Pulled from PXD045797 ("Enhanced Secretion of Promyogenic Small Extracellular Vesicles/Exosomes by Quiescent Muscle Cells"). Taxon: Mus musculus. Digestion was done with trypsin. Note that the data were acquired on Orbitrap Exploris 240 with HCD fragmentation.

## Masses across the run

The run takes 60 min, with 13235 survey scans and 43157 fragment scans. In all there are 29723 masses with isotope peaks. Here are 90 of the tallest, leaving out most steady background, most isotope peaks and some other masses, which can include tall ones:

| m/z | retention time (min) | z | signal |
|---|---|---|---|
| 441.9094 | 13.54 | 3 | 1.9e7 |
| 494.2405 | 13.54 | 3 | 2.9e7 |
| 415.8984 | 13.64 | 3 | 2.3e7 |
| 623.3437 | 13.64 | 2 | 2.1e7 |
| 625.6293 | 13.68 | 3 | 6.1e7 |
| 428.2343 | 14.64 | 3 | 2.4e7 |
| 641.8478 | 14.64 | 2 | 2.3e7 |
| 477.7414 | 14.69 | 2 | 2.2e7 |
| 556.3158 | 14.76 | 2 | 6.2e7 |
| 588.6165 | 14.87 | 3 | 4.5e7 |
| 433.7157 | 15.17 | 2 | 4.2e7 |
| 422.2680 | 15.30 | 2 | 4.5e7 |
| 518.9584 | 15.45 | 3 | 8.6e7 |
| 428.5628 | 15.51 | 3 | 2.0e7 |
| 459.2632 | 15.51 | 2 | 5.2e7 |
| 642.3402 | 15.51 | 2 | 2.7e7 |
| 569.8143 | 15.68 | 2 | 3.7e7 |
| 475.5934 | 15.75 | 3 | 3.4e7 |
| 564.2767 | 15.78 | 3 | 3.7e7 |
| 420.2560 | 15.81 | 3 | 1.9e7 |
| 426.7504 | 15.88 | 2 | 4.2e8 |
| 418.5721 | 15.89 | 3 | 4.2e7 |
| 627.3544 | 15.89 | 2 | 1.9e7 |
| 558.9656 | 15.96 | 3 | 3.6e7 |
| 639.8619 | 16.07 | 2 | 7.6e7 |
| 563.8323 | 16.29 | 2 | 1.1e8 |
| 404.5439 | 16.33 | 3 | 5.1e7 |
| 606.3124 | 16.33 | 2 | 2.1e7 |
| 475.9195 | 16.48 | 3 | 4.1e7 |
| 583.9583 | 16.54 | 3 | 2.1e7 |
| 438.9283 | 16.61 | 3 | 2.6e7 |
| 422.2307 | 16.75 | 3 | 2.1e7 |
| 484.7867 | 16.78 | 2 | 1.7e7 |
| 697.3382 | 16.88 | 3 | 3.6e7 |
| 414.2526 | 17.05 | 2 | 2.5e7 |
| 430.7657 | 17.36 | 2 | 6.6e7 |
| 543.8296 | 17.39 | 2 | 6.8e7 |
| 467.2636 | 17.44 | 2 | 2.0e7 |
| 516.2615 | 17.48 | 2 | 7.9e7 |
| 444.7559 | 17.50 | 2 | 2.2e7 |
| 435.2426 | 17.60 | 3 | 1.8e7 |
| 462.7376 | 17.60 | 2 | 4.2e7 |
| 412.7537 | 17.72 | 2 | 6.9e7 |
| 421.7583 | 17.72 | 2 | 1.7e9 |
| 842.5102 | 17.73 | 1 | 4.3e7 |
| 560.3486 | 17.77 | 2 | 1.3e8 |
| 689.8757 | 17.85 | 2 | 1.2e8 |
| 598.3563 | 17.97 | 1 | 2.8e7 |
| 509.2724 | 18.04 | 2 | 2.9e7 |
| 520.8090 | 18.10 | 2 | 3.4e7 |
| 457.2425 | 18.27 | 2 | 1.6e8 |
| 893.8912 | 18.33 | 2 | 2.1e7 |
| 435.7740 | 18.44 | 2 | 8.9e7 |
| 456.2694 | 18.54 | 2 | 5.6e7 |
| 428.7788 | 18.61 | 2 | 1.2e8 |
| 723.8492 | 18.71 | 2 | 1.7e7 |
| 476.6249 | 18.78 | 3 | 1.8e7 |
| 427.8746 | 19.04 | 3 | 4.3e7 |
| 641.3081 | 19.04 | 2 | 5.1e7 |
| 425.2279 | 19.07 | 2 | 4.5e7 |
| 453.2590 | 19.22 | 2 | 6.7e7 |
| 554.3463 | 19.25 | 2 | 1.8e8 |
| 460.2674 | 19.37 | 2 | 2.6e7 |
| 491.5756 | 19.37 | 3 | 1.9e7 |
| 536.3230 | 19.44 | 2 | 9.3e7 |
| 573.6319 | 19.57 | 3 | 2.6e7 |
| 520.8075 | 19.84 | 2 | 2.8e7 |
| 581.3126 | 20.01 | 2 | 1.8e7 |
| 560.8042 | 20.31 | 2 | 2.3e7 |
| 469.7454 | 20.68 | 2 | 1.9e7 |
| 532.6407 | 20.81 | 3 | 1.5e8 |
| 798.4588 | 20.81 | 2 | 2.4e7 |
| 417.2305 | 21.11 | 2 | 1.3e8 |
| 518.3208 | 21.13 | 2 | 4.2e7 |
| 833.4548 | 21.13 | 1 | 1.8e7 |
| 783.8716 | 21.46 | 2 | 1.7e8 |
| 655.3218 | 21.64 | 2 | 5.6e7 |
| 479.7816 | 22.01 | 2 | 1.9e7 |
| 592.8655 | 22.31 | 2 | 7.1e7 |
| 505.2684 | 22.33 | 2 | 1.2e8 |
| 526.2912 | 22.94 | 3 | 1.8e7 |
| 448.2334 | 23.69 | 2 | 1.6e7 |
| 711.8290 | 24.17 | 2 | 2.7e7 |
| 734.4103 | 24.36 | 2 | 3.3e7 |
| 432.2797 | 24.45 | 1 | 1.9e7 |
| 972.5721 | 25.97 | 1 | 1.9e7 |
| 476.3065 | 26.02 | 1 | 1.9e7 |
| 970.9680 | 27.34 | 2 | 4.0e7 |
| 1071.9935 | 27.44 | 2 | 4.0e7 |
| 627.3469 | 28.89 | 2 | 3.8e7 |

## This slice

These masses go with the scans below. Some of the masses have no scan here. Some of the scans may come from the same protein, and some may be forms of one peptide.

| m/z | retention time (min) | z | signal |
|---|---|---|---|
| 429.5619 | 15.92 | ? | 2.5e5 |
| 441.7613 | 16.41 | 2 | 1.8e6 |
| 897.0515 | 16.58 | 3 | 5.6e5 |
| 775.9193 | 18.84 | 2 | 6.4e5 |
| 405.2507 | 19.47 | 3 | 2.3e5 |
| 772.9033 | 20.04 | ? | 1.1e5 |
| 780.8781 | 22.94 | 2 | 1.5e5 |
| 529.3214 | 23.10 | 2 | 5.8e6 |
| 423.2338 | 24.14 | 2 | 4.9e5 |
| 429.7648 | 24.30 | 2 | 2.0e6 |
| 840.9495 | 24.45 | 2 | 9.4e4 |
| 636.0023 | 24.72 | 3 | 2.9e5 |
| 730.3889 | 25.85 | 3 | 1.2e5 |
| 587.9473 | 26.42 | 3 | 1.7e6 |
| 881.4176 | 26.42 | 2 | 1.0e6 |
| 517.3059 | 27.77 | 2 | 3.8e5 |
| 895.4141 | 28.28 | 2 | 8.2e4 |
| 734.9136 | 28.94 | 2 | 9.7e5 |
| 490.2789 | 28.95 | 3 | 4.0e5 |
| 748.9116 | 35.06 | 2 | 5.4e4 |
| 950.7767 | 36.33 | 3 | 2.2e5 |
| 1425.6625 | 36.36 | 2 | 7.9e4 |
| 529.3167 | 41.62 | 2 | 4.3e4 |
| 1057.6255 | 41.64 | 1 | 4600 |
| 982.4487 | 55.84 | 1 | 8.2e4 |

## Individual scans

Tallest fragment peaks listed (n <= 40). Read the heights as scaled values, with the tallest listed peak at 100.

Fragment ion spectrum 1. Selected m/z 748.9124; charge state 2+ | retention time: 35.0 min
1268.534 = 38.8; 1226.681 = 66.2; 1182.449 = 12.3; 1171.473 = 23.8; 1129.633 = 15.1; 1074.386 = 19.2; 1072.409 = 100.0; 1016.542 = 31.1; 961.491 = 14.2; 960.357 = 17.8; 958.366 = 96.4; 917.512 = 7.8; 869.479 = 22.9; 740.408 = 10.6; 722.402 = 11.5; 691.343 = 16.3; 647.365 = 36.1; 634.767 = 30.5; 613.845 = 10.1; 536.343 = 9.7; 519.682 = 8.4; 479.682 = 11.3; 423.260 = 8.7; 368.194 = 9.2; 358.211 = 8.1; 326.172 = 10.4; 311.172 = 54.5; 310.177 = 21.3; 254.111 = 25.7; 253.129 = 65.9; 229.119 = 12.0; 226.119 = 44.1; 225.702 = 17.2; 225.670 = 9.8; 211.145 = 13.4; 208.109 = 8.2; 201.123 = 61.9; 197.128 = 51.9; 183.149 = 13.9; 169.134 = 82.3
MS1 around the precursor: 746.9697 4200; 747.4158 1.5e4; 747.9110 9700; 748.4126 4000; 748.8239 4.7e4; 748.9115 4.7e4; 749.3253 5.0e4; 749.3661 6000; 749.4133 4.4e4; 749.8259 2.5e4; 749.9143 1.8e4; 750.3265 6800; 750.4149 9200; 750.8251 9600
Explained peaks:
- y2 +YK, 310.177
- y3 +L, 423.260
- y4 +I, 536.343
- y6 +AD, 722.402
- y7 +F, 869.479
- y8 +F, 1016.542
- y9 +L, 1129.633
- y10 +P, 1226.681
- y10^2+, 613.845
- b3 +(fo)-NKP, 368.194
- b8, 961.491
- b2-H2O, 253.129
- b2-NH3, 254.111
- prec-NH3^2+, 740.408
- internal PLF, 358.211
- internal PLFFAD, 691.343
Putative peptide: (fo)-NKPLFFADILYK
Match confidence: fairly high
Also possible: none
Protein: a variant or close relative of Annexin A6 (Anxa6, P14824)

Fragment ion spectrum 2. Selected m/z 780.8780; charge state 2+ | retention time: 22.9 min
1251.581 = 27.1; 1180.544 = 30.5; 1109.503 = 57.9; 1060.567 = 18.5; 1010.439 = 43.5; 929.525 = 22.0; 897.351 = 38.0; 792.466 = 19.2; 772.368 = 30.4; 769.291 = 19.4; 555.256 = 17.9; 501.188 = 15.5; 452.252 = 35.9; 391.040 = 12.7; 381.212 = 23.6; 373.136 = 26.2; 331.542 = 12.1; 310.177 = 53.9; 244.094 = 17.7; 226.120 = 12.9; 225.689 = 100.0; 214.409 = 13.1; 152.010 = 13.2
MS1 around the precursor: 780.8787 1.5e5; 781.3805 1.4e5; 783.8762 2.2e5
Explained peaks:
- y2 +YK, 310.177
- y3 +A, 381.212
- y4 +A, 452.252
- y7 +QLV, 792.466
- y8 +H, 929.525
- y9 +M, 1060.567
- b2 +(fo)-TN, 244.094
- b3 +E, 373.136
- b4 +Q, 501.188
- b6 +MH, 769.291
- b7 +Q, 897.351
- b8 +L, 1010.439
- b9 +V, 1109.503
- b9^2+, 555.256
- b10 +A, 1180.544
- b11 +A, 1251.581
- prec-NH3^2+, 772.368
Putative peptide: (fo)-TNEQMHQLVAAYK
Match confidence: fairly high
Also possible: none
Protein: Annexin A6 (Anxa6, P14824)

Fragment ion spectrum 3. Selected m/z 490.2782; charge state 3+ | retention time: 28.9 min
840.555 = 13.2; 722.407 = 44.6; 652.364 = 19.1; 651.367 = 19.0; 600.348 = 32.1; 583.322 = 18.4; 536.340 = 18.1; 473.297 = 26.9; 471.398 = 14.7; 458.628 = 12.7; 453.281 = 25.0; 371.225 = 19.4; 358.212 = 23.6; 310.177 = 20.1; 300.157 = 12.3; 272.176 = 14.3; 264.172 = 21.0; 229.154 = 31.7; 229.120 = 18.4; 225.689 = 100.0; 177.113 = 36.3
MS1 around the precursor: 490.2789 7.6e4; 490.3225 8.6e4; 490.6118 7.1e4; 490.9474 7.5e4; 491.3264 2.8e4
Against scan 1, the neutral mass is about 28.00 Da lighter. Recurring here: that scan's y2, y4 and y6.
Explained peaks:
- y2 +YK, 310.177
- y4 +IL, 536.340
- y5 +D, 651.367
- y6 +A, 722.407
- b4, 453.281
- b5 +F, 600.348
- b5-NH3, 583.322
- internal ADI, 300.157
- internal PLF, 358.212
Putative peptide: NKPLFFADILYK
Match confidence: high
Also possible: none
Protein: a variant or close relative of Annexin A6 (Anxa6, P14824)

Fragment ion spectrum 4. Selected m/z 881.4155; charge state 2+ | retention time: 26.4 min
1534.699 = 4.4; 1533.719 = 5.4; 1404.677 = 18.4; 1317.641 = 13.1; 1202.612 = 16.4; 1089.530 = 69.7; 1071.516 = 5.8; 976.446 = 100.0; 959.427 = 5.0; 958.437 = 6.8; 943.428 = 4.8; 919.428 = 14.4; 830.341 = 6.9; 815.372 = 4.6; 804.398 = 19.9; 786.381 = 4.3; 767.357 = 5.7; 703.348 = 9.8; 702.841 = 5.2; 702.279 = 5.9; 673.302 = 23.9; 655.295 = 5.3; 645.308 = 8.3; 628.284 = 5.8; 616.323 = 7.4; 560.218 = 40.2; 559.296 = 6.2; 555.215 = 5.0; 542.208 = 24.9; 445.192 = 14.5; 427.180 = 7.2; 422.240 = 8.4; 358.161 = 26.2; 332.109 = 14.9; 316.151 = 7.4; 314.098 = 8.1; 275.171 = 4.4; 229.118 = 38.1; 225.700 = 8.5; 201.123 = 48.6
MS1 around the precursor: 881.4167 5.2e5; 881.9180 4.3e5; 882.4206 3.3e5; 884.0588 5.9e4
Explained peaks:
- y2 +QK, 275.171
- y3 +F, 422.240
- y4 +H, 559.296
- y5 +G, 616.323
- y6 +S, 703.348
- y7 +T, 804.398
- y8 +D, 919.428
- y9 +G, 976.446
- y10 +I, 1089.530
- y11 +I, 1202.612
- y12 +D, 1317.641
- y13 +S, 1404.677
- y13^2+, 702.841
- y14 +E, 1533.719
- y14^2+, 767.357
- b2 +DL, 229.118
- b3 +E, 358.161
- b4 +S, 445.192
- b5 +D, 560.218
- b6 +I, 673.302
- b7 +I, 786.381
- b9 +GD, 958.437
- y9-NH3, 959.427
- y10-H2O, 1071.516
- b4-H2O, 427.180
- b5-H2O, 542.208
- b6-H2O, 655.295
- a2, 201.123
- a6, 645.308
- internal ESD-H2O, 314.098
- internal SDI, 316.151
- internal ESD, 332.109
Putative peptide: DLESDIIGDTSGHFQK
Match confidence: high
Also possible: none
Protein: Annexin A6 (Anxa6, P14824)

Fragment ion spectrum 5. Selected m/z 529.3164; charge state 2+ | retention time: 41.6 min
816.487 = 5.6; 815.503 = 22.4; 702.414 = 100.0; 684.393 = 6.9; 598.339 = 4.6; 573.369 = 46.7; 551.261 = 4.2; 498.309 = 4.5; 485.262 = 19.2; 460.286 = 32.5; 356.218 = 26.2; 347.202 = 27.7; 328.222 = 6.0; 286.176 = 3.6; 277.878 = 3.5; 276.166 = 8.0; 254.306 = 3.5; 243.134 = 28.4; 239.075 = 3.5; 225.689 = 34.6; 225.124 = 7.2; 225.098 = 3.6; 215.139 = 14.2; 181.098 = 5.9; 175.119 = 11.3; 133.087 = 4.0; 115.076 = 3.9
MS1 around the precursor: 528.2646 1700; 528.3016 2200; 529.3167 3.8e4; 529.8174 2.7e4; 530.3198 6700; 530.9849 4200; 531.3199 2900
Explained peaks:
- y1 +R, 175.119
- y2 +T, 276.166
- y3 +A, 347.202
- y4 +L, 460.286
- y5 +I, 573.369
- y6 +E, 702.414
- y7 +I, 815.503
- b2 +(fo)-TL, 243.134
- b3 +I, 356.218
- b4 +E, 485.262
- b5 +I, 598.339
- y6-H2O, 684.393
- b2-H2O, 225.124
- a2, 215.139
- a3, 328.222
- internal LAT, 286.176
Putative peptide: (fo)-TLIEILATR
Match confidence: fairly high
Also possible: none
Protein: Annexin A6 (Anxa6, P14824)

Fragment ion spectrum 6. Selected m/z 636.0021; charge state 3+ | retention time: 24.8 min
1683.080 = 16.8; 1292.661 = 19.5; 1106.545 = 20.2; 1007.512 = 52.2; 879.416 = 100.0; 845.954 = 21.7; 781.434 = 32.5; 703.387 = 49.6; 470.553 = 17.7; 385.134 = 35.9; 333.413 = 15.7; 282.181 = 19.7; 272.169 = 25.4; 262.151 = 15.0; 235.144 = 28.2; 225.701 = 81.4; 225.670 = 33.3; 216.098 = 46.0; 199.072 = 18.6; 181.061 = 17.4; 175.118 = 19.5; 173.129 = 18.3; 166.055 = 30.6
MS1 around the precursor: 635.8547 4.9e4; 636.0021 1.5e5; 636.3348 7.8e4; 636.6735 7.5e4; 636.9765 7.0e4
Explained peaks:
- y1 +R, 175.118
- y2 +S, 262.151
- y7, 879.416
- y8 +K, 1007.512
- y11 +SVV, 1292.661
- y12^2+ +L, 703.387
- y14^2+ +GV, 781.434
- y15^2+ +E, 845.954
- b2 +TN, 216.098
- b2-NH3, 199.072
- b4-NH3, 385.134
Putative peptide: TNEGVLSVVKPLDYESR
Match confidence: high
Also possible: none
Protein: Cadherin-15 (Cdh15, P33146)

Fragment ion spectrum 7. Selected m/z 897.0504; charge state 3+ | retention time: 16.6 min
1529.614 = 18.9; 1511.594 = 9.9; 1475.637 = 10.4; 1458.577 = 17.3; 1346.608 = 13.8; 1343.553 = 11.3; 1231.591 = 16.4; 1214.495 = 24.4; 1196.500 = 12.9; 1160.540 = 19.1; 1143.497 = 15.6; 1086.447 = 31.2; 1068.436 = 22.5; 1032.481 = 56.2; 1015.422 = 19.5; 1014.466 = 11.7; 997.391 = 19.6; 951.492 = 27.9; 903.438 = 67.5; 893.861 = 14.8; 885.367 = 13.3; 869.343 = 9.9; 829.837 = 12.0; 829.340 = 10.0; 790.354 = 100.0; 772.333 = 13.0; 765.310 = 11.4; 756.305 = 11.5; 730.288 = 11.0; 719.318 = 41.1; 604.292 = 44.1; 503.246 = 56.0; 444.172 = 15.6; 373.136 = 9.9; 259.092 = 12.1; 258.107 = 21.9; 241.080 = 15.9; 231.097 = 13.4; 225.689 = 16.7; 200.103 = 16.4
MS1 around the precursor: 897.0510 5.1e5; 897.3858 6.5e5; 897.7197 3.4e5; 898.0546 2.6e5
Explained peaks:
- y5, 503.246
- y6 +T, 604.292
- y7 +D, 719.318
- y8 +A, 790.354
- y9 +I, 903.438
- y10 +E, 1032.481
- y11 +Q, 1160.540
- y12 +A, 1231.591
- y13 +D, 1346.608
- y14 +E, 1475.637
- b2 +EE, 259.092
- b4 +GG, 373.136
- b7 +ENR, 772.333
- b8^2+ +D, 444.172
- b9 +Q, 1015.422
- b10 +A, 1086.447
- b11 +Q, 1214.495
- b12 +E, 1343.553
- b13 +D, 1458.577
- b14 +A, 1529.614
- b14^2+, 765.310
- b15^2+ +Q, 829.340
- b16^2+ +E, 893.861
- y10-H2O, 1014.466
- y11-NH3, 1143.497
- b2-H2O, 241.080
- b8-H2O, 869.343
- b9-H2O, 997.391
- b10-H2O, 1068.436
- b11-H2O, 1196.500
- b14-H2O, 1511.594
- b14-H2O^2+, 756.305
- a2, 231.097
- internal QA, 200.103
- internal QE, 258.107
- b15^2+ M+1, 829.837
Putative peptide: EEGGENRDQAQEDAQEIADTPSGDK
Match confidence: high
Also possible: none
Protein: a variant or close relative of Annexin A6 (Anxa6, P14824)

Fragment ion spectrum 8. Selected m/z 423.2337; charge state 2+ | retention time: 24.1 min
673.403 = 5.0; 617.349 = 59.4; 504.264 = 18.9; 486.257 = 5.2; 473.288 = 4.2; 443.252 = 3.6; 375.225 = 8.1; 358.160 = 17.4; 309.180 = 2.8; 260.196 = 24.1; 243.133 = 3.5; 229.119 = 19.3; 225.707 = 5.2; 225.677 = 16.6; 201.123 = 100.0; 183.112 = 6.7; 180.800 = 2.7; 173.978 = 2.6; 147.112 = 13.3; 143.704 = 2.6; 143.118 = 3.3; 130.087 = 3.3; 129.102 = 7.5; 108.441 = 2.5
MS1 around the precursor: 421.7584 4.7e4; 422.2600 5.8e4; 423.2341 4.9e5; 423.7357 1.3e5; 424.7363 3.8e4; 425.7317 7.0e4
Explained peaks:
- y1 +K, 147.112
- y2 +L, 260.196
- y3 +D, 375.225
- y4 +E, 504.264
- y5 +I, 617.349
- y5^2+, 309.180
- b2 +DL, 229.119
- y1-H2O, 129.102
- y1-NH3, 130.087
- y4-H2O, 486.257
- a2, 201.123
- internal IE, 243.133
- internal IED, 358.160
Putative peptide: DLIEDLK
Match confidence: fairly high
Also possible: none
Protein: Annexin A6 (Anxa6, P14824) (or a close relative)

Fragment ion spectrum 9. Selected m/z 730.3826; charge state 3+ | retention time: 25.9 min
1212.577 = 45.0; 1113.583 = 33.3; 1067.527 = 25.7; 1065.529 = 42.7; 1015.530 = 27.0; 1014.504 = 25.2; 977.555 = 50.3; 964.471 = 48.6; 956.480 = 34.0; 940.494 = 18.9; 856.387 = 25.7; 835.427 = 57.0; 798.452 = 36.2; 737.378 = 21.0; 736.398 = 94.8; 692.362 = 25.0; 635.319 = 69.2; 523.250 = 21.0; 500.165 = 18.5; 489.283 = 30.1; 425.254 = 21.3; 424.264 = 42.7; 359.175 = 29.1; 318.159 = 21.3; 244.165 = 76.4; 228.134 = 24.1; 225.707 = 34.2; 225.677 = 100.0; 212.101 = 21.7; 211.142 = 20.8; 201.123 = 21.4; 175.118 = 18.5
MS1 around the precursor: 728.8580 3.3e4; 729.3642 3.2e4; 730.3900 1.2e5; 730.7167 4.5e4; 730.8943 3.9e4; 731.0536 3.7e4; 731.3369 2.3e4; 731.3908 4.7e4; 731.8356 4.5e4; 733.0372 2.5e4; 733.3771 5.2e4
Explained peaks:
- y1 +R, 175.118
- y5, 635.319
- y5^2+, 318.159
- y7 +VT, 835.427
- y8 +E, 964.471
- y9 +T, 1065.529
- y10 +F, 1212.577
- b4, 424.264
- b7 +PTN, 736.398
- b8^2+ +L, 425.254
- b9 +Q, 977.555
- b9^2+, 489.283
- internal VT, 201.123
- internal NL, 228.134
Putative peptide: RVPAPTNLQFTEVTPESFR
Match confidence: high
Also possible: none
Protein: Collagen alpha-1(XII) chain (Col12a1, Q60847)

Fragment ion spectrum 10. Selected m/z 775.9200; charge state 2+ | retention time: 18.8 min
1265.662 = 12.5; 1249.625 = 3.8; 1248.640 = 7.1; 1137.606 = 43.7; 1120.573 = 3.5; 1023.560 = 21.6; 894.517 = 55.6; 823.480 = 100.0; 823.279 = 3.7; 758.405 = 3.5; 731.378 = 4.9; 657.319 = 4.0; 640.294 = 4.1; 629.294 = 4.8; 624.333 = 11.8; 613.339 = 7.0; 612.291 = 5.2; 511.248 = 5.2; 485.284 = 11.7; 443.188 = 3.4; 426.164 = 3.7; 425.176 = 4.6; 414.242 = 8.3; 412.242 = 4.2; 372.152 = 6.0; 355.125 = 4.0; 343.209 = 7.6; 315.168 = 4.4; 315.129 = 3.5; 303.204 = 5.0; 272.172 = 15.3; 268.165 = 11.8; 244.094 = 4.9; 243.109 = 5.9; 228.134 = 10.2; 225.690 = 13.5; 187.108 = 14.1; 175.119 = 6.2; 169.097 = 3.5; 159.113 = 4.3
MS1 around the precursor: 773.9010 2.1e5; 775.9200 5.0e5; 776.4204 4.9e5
Explained peaks:
- y1 +R, 175.119
- y2 +P, 272.172
- y3 +A, 343.209
- y5 +AA, 485.284
- y6 +Q, 613.339
- y8 +PL, 823.480
- y8^2+, 412.242
- y9 +A, 894.517
- y10 +E, 1023.560
- y12 +QN, 1265.662
- b2 +VS, 187.108
- b6, 657.319
- y12-NH3, 1248.640
- y12-H2O^2+, 624.333
- b2-H2O, 169.097
- b3-H2O, 268.165
- b5-NH3, 511.248
- b6-NH3, 640.294
- b11-NH3, 1120.573
- a2, 159.113
- internal VQ, 228.134
- internal QN, 243.109
- internal NE, 244.094
- internal NEA, 315.129
- internal SVQ, 315.168
- internal QNE, 372.152
- internal QNEA, 443.188
Putative peptide: VSVQNEAPLQAAAPR
Match confidence: high
Also possible: none
Protein: Cadherin-15 (Cdh15, P33146)

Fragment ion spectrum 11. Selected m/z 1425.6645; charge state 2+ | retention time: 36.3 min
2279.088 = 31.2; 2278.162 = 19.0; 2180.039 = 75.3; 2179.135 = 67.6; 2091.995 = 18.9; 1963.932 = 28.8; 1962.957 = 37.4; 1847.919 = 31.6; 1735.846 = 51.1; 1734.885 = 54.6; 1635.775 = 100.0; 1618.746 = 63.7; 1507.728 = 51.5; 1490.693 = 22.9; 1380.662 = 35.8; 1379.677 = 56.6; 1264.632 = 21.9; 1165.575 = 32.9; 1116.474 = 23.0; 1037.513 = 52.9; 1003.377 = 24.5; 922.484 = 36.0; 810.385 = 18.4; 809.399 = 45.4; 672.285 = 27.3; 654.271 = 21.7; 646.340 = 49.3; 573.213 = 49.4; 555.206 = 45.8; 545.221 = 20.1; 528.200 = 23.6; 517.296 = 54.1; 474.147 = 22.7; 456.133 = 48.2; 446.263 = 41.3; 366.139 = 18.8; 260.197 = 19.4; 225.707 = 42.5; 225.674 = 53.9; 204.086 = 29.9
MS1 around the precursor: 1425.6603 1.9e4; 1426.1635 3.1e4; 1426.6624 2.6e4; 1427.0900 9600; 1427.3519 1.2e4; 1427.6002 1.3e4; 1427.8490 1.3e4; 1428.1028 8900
Explained peaks:
- y2 +LK, 260.197
- y4 +GE, 446.263
- y5 +A, 517.296
- y6 +E, 646.340
- y7 +Y, 809.399
- y8 +L, 922.484
- y9 +D, 1037.513
- y10 +Q, 1165.575
- y11 +V, 1264.632
- y12 +D, 1379.677
- y13 +Q, 1507.728
- y14 +Q, 1635.775
- y15 +V, 1734.885
- y16 +L, 1847.919
- y17 +D, 1962.957
- y18 +E, 2091.995
- b4, 474.147
- b5 +V, 573.213
- b6 +V, 672.285
- b9 +SED, 1003.377
- b10 +L, 1116.474
- y13-NH3, 1490.693
- y14-NH3, 1618.746
- b4-H2O, 456.133
- b5-H2O, 555.206
- b6-H2O, 654.271
- a5, 545.221
Putative peptide: ENDDVVSEDLVQQDVQDLYEAGELK
Match confidence: high
Also possible: none
Protein: Annexin A6 (Anxa6, P14824)

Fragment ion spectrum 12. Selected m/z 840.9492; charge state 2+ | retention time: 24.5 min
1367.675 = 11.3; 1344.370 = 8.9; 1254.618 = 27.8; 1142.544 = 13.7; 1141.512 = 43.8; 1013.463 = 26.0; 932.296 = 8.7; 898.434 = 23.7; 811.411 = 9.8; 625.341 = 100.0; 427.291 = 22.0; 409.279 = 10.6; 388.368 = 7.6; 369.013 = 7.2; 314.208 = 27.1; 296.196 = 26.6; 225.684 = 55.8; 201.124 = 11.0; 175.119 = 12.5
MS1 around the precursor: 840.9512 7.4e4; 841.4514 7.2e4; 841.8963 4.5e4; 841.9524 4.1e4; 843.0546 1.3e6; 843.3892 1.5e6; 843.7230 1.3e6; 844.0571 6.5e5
Explained peaks:
- y1 +R, 175.119
- y5, 625.341
- y7 +GE, 811.411
- y8 +S, 898.434
- y9 +D, 1013.463
- y10 +Q, 1141.512
- y11 +L, 1254.618
- y12 +L, 1367.675
- b2 +LS, 201.124
- b3 +L, 314.208
- b4 +L, 427.291
- b3-H2O, 296.196
- b4-H2O, 409.279
Putative peptide: LSLLLQDSGEPPQQR
Match confidence: high
Also possible: none
Protein: Cadherin-15 (Cdh15, P33146)

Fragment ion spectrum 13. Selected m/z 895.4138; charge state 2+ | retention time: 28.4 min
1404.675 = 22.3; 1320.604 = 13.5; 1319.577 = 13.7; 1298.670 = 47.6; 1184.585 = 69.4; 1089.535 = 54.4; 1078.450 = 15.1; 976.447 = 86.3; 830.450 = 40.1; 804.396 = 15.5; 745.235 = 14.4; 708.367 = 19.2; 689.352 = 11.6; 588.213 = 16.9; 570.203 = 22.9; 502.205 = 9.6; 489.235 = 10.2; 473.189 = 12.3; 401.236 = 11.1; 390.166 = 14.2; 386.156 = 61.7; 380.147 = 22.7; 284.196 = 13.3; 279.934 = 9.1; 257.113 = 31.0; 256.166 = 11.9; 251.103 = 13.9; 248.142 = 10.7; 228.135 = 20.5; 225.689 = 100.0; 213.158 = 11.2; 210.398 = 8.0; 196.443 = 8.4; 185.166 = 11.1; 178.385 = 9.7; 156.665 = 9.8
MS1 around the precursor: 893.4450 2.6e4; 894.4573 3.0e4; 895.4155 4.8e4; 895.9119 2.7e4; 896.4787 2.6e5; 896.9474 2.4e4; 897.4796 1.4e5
Explained peaks:
- y7, 804.396
- y9 +GD, 976.447
- y10 +I, 1089.535
- y13 +SDI, 1404.675
- b2 +(fo)-DL, 257.113
- b3 +E, 386.156
- b4 +S, 473.189
- b5 +D, 588.213
- b5-H2O, 570.203
- internal IIG, 284.196
Putative peptide: (fo)-DLESDIIGDTSGHFQK
Match confidence: very low
Also possible: none
Protein: Annexin A6 (Anxa6, P14824), if the peptide is right

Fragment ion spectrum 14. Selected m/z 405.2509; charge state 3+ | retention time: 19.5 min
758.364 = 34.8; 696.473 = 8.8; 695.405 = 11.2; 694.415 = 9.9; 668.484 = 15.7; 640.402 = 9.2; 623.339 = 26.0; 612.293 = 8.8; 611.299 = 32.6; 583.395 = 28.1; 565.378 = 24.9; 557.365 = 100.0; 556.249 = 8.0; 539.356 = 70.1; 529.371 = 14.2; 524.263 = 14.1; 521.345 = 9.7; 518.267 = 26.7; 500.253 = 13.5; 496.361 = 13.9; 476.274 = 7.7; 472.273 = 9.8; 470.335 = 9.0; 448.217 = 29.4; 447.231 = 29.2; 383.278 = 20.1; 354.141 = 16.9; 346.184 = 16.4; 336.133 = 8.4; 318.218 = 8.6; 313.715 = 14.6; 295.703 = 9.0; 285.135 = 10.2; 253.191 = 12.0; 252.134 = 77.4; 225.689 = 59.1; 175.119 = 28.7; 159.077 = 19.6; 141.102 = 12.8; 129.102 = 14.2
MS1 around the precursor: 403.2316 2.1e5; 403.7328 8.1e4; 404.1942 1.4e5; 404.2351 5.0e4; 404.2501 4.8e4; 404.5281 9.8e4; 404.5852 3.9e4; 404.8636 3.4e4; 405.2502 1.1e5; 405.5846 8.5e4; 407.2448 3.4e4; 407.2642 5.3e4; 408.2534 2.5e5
Explained peaks:
- y1 +R, 175.119
- y3 +GN, 346.184
- y4 +T, 447.231
- y5 +A, 518.267
- b3 +RIL, 383.278
- b4 +I, 496.361
- b5 +S, 583.395
- b6 +L, 696.473
- y5-H2O, 500.253
- b5-H2O, 565.378
- a6, 668.484
Putative peptide: RILISLATGNR
Match confidence: high
Also possible: none
Protein: Annexin A6 (Anxa6, P14824)

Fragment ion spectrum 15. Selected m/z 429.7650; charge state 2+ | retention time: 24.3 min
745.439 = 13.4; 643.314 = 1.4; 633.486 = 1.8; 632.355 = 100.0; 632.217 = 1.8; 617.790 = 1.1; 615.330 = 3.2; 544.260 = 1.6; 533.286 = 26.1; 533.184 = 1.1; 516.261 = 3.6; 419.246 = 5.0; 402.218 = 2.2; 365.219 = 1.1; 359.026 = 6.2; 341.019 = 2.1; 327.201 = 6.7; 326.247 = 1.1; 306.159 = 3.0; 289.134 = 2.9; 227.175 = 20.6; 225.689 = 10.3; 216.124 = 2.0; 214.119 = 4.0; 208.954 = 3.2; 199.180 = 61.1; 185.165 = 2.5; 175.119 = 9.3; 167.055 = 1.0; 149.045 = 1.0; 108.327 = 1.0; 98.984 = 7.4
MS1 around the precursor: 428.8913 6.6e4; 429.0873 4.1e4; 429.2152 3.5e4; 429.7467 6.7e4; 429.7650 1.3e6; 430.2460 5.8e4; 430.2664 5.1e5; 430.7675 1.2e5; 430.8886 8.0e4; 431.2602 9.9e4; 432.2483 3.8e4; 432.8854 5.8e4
Explained peaks:
- y1 +R, 175.119
- y2 +M, 306.159
- y3 +L, 419.246
- y4 +N, 533.286
- y5 +V, 632.355
- y6 +I, 745.439
- b2 +LI, 227.175
- b3 +V, 326.247
- y2-NH3, 289.134
- y3-NH3, 402.218
- y4-NH3, 516.261
- y5-NH3, 615.330
- a2, 199.180
- internal VN, 214.119
- internal IVN, 327.201
Putative peptide: LIVNLMR
Match confidence: high
Also possible: none
Protein: Annexin A6 (Anxa6, P14824)

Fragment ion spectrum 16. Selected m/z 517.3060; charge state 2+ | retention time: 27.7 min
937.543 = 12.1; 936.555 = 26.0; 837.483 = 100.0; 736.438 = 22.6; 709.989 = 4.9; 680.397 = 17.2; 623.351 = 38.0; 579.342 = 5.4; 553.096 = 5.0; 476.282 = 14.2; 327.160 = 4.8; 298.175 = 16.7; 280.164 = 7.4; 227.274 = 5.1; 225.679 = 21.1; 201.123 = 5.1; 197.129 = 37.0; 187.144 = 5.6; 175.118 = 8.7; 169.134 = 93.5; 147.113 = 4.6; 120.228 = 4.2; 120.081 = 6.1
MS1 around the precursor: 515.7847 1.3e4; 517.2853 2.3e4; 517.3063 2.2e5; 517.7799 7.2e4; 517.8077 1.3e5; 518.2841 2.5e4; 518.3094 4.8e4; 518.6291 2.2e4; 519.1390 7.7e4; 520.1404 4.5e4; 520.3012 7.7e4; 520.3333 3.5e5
Explained peaks:
- y1 +R, 175.118
- y4 +SLT, 476.282
- y5 +F, 623.351
- y6 +L, 736.438
- y7 +T, 837.483
- y8 +V, 936.555
- b2 +PV, 197.129
- b3 +T, 298.175
- b3-H2O, 280.164
- a2, 169.134
- internal VT, 201.123
- F immonium, 120.081
Putative peptide: PVTLFSLTR
Match confidence: high
Also possible: none
Protein: a variant or close relative of MLV-related proviral Env polyprotein (P10404)

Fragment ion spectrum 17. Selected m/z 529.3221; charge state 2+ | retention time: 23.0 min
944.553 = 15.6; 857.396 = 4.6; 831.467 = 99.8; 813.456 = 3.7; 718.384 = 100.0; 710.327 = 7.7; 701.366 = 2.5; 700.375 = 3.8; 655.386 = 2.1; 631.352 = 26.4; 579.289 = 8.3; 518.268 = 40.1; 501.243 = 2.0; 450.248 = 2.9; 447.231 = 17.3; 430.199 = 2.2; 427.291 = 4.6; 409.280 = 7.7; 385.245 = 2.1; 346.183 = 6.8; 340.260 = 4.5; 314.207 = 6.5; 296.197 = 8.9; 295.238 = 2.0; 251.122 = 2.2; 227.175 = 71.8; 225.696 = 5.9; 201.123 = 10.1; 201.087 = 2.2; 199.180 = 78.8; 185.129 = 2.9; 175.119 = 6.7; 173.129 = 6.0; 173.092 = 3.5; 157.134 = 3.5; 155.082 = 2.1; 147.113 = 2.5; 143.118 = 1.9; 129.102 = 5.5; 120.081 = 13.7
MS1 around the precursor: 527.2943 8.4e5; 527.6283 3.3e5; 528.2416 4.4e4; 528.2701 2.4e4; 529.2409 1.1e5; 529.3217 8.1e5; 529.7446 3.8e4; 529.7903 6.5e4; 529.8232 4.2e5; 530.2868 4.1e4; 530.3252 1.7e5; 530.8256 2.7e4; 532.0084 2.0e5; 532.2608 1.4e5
Compared with scan 14, this peptide measures about 156.10 Da lighter. The peaks in common include that scan's y1, y3, y4 and y5. Shifted by that mass: scan 14's b3 to 227.175 (b2 here), b4 to 340.260 (b3 here), b5 to 427.291 (b4 here).
Explained peaks:
- y1 +R, 175.119
- y3 +GN, 346.183
- y4 +T, 447.231
- y5 +A, 518.268
- y6 +L, 631.352
- y7 +S, 718.384
- y8 +I, 831.467
- y9 +L, 944.553
- b2 +IL, 227.175
- b3 +I, 340.260
- b4 +S, 427.291
- y4-NH3, 430.199
- y5-NH3, 501.243
- y5-NH3^2+, 251.122
- y7-H2O, 700.375
- y8-H2O, 813.456
- b4-H2O, 409.280
- a2, 199.180
- internal AT-H2O, 155.082
- internal LA-CO, 157.134
- internal AT, 173.092
- internal IS-CO, 173.129
- internal LA, 185.129
- internal IS, 201.123
- internal LIS-H2O, 296.197
- internal LIS, 314.207
- internal ISLA, 385.245
Putative peptide: ILISLATGNR
Match confidence: high
Also possible: none
Protein: Annexin A6 (Anxa6, P14824)

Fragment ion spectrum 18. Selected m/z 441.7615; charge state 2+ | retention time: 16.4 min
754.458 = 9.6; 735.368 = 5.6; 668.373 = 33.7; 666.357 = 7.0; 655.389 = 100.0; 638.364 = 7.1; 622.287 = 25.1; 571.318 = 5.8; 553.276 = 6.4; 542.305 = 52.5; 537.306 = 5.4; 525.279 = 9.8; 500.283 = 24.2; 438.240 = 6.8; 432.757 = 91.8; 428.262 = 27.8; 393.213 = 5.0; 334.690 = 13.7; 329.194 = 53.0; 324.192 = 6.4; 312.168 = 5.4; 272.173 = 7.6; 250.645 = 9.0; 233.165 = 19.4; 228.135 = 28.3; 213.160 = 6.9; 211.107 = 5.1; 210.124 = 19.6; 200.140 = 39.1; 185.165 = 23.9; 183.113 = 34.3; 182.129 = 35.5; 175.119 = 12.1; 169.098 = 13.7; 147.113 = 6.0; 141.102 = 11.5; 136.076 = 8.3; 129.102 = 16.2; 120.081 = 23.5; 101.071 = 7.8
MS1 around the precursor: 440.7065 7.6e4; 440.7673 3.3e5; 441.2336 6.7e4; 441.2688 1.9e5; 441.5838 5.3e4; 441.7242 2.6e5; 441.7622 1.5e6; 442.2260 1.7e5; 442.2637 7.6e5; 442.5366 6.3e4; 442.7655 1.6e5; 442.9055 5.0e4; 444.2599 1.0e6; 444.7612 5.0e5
Explained peaks:
- y1 +R, 175.119
- y2 +P, 272.173
- y3 +G, 329.194
- y4 +V, 428.262
- y5 +N, 542.305
- y6 +L, 655.389
- y7 +V, 754.458
- b2 +QV, 228.135
- y3-NH3, 312.168
- y5-NH3, 525.279
- y6-NH3, 638.364
- b2-H2O, 210.124
- b2-NH3, 211.107
- b3-NH3, 324.192
- b4-NH3, 438.240
- b5-NH3, 537.306
- a1, 101.071
- a2, 200.140
- prec-H2O^2+, 432.757
- internal VL-CO, 185.165
- internal VL, 213.160
Putative peptide: QVLNVGPR
Match confidence: high
Also possible: none
Protein: a variant or close relative of MLV-related proviral Env polyprotein (P10404)

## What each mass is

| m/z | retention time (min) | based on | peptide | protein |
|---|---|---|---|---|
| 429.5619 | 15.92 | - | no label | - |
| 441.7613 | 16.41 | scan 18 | QVLNVGPR | a variant or close relative of MLV-related proviral Env polyprotein (P10404) |
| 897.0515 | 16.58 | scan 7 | EEGGENRDQAQEDAQEIADTPSGDK | a variant or close relative of Anxa6 |
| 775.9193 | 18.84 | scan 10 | VSVQNEAPLQAAAPR | Cdh15 |
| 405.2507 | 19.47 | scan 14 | RILISLATGNR | Anxa6 |
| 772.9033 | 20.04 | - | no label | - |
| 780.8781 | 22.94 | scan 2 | (fo)-TNEQMHQLVAAYK | Anxa6 |
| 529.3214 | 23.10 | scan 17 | ILISLATGNR | Anxa6 |
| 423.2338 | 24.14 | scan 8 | DLIEDLK | Anxa6 (or a close relative) |
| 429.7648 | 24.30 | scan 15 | LIVNLMR | Anxa6 |
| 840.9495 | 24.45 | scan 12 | LSLLLQDSGEPPQQR | Cdh15 |
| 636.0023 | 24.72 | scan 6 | TNEGVLSVVKPLDYESR | Cdh15 |
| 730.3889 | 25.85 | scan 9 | RVPAPTNLQFTEVTPESFR | Col12a1 |
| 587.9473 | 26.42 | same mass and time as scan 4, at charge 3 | DLESDIIGDTSGHFQK | Anxa6 |
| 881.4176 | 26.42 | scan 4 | DLESDIIGDTSGHFQK | Anxa6 |
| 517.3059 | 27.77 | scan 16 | PVTLFSLTR | a variant or close relative of MLV-related proviral Env polyprotein (P10404) |
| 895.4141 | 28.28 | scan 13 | (fo)-DLESDIIGDTSGHFQK (only a guess) | Anxa6, if the peptide is right |
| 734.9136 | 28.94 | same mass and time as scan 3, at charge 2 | NKPLFFADILYK | a variant or close relative of Anxa6 |
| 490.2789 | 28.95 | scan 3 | NKPLFFADILYK | a variant or close relative of Anxa6 |
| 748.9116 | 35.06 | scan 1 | (fo)-NKPLFFADILYK | a variant or close relative of Anxa6 |
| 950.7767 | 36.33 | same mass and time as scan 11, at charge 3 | ENDDVVSEDLVQQDVQDLYEAGELK | Anxa6 |
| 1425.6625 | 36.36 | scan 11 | ENDDVVSEDLVQQDVQDLYEAGELK | Anxa6 |
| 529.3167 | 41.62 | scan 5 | (fo)-TLIEILATR | Anxa6 |
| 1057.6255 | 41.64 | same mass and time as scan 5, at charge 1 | (fo)-TLIEILATR | Anxa6 |
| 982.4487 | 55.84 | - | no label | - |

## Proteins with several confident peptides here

- Scans 1, 2, 3, 4, 5, 7, 8, 11, 14, 15 and 17: 10 peptides of Annexin A6 (Anxa6, P14824) or of its close relatives. Scan 13 may belong here too.
- Scans 6, 10 and 12: 3 peptides of Cadherin-15 (Cdh15, P33146). These scans cover residues 316-332, 339-353 and 556-570 of its 784 residues.
- Scans 16 and 18: 2 peptides of MLV-related proviral Env polyprotein (P10404) or of its close relatives.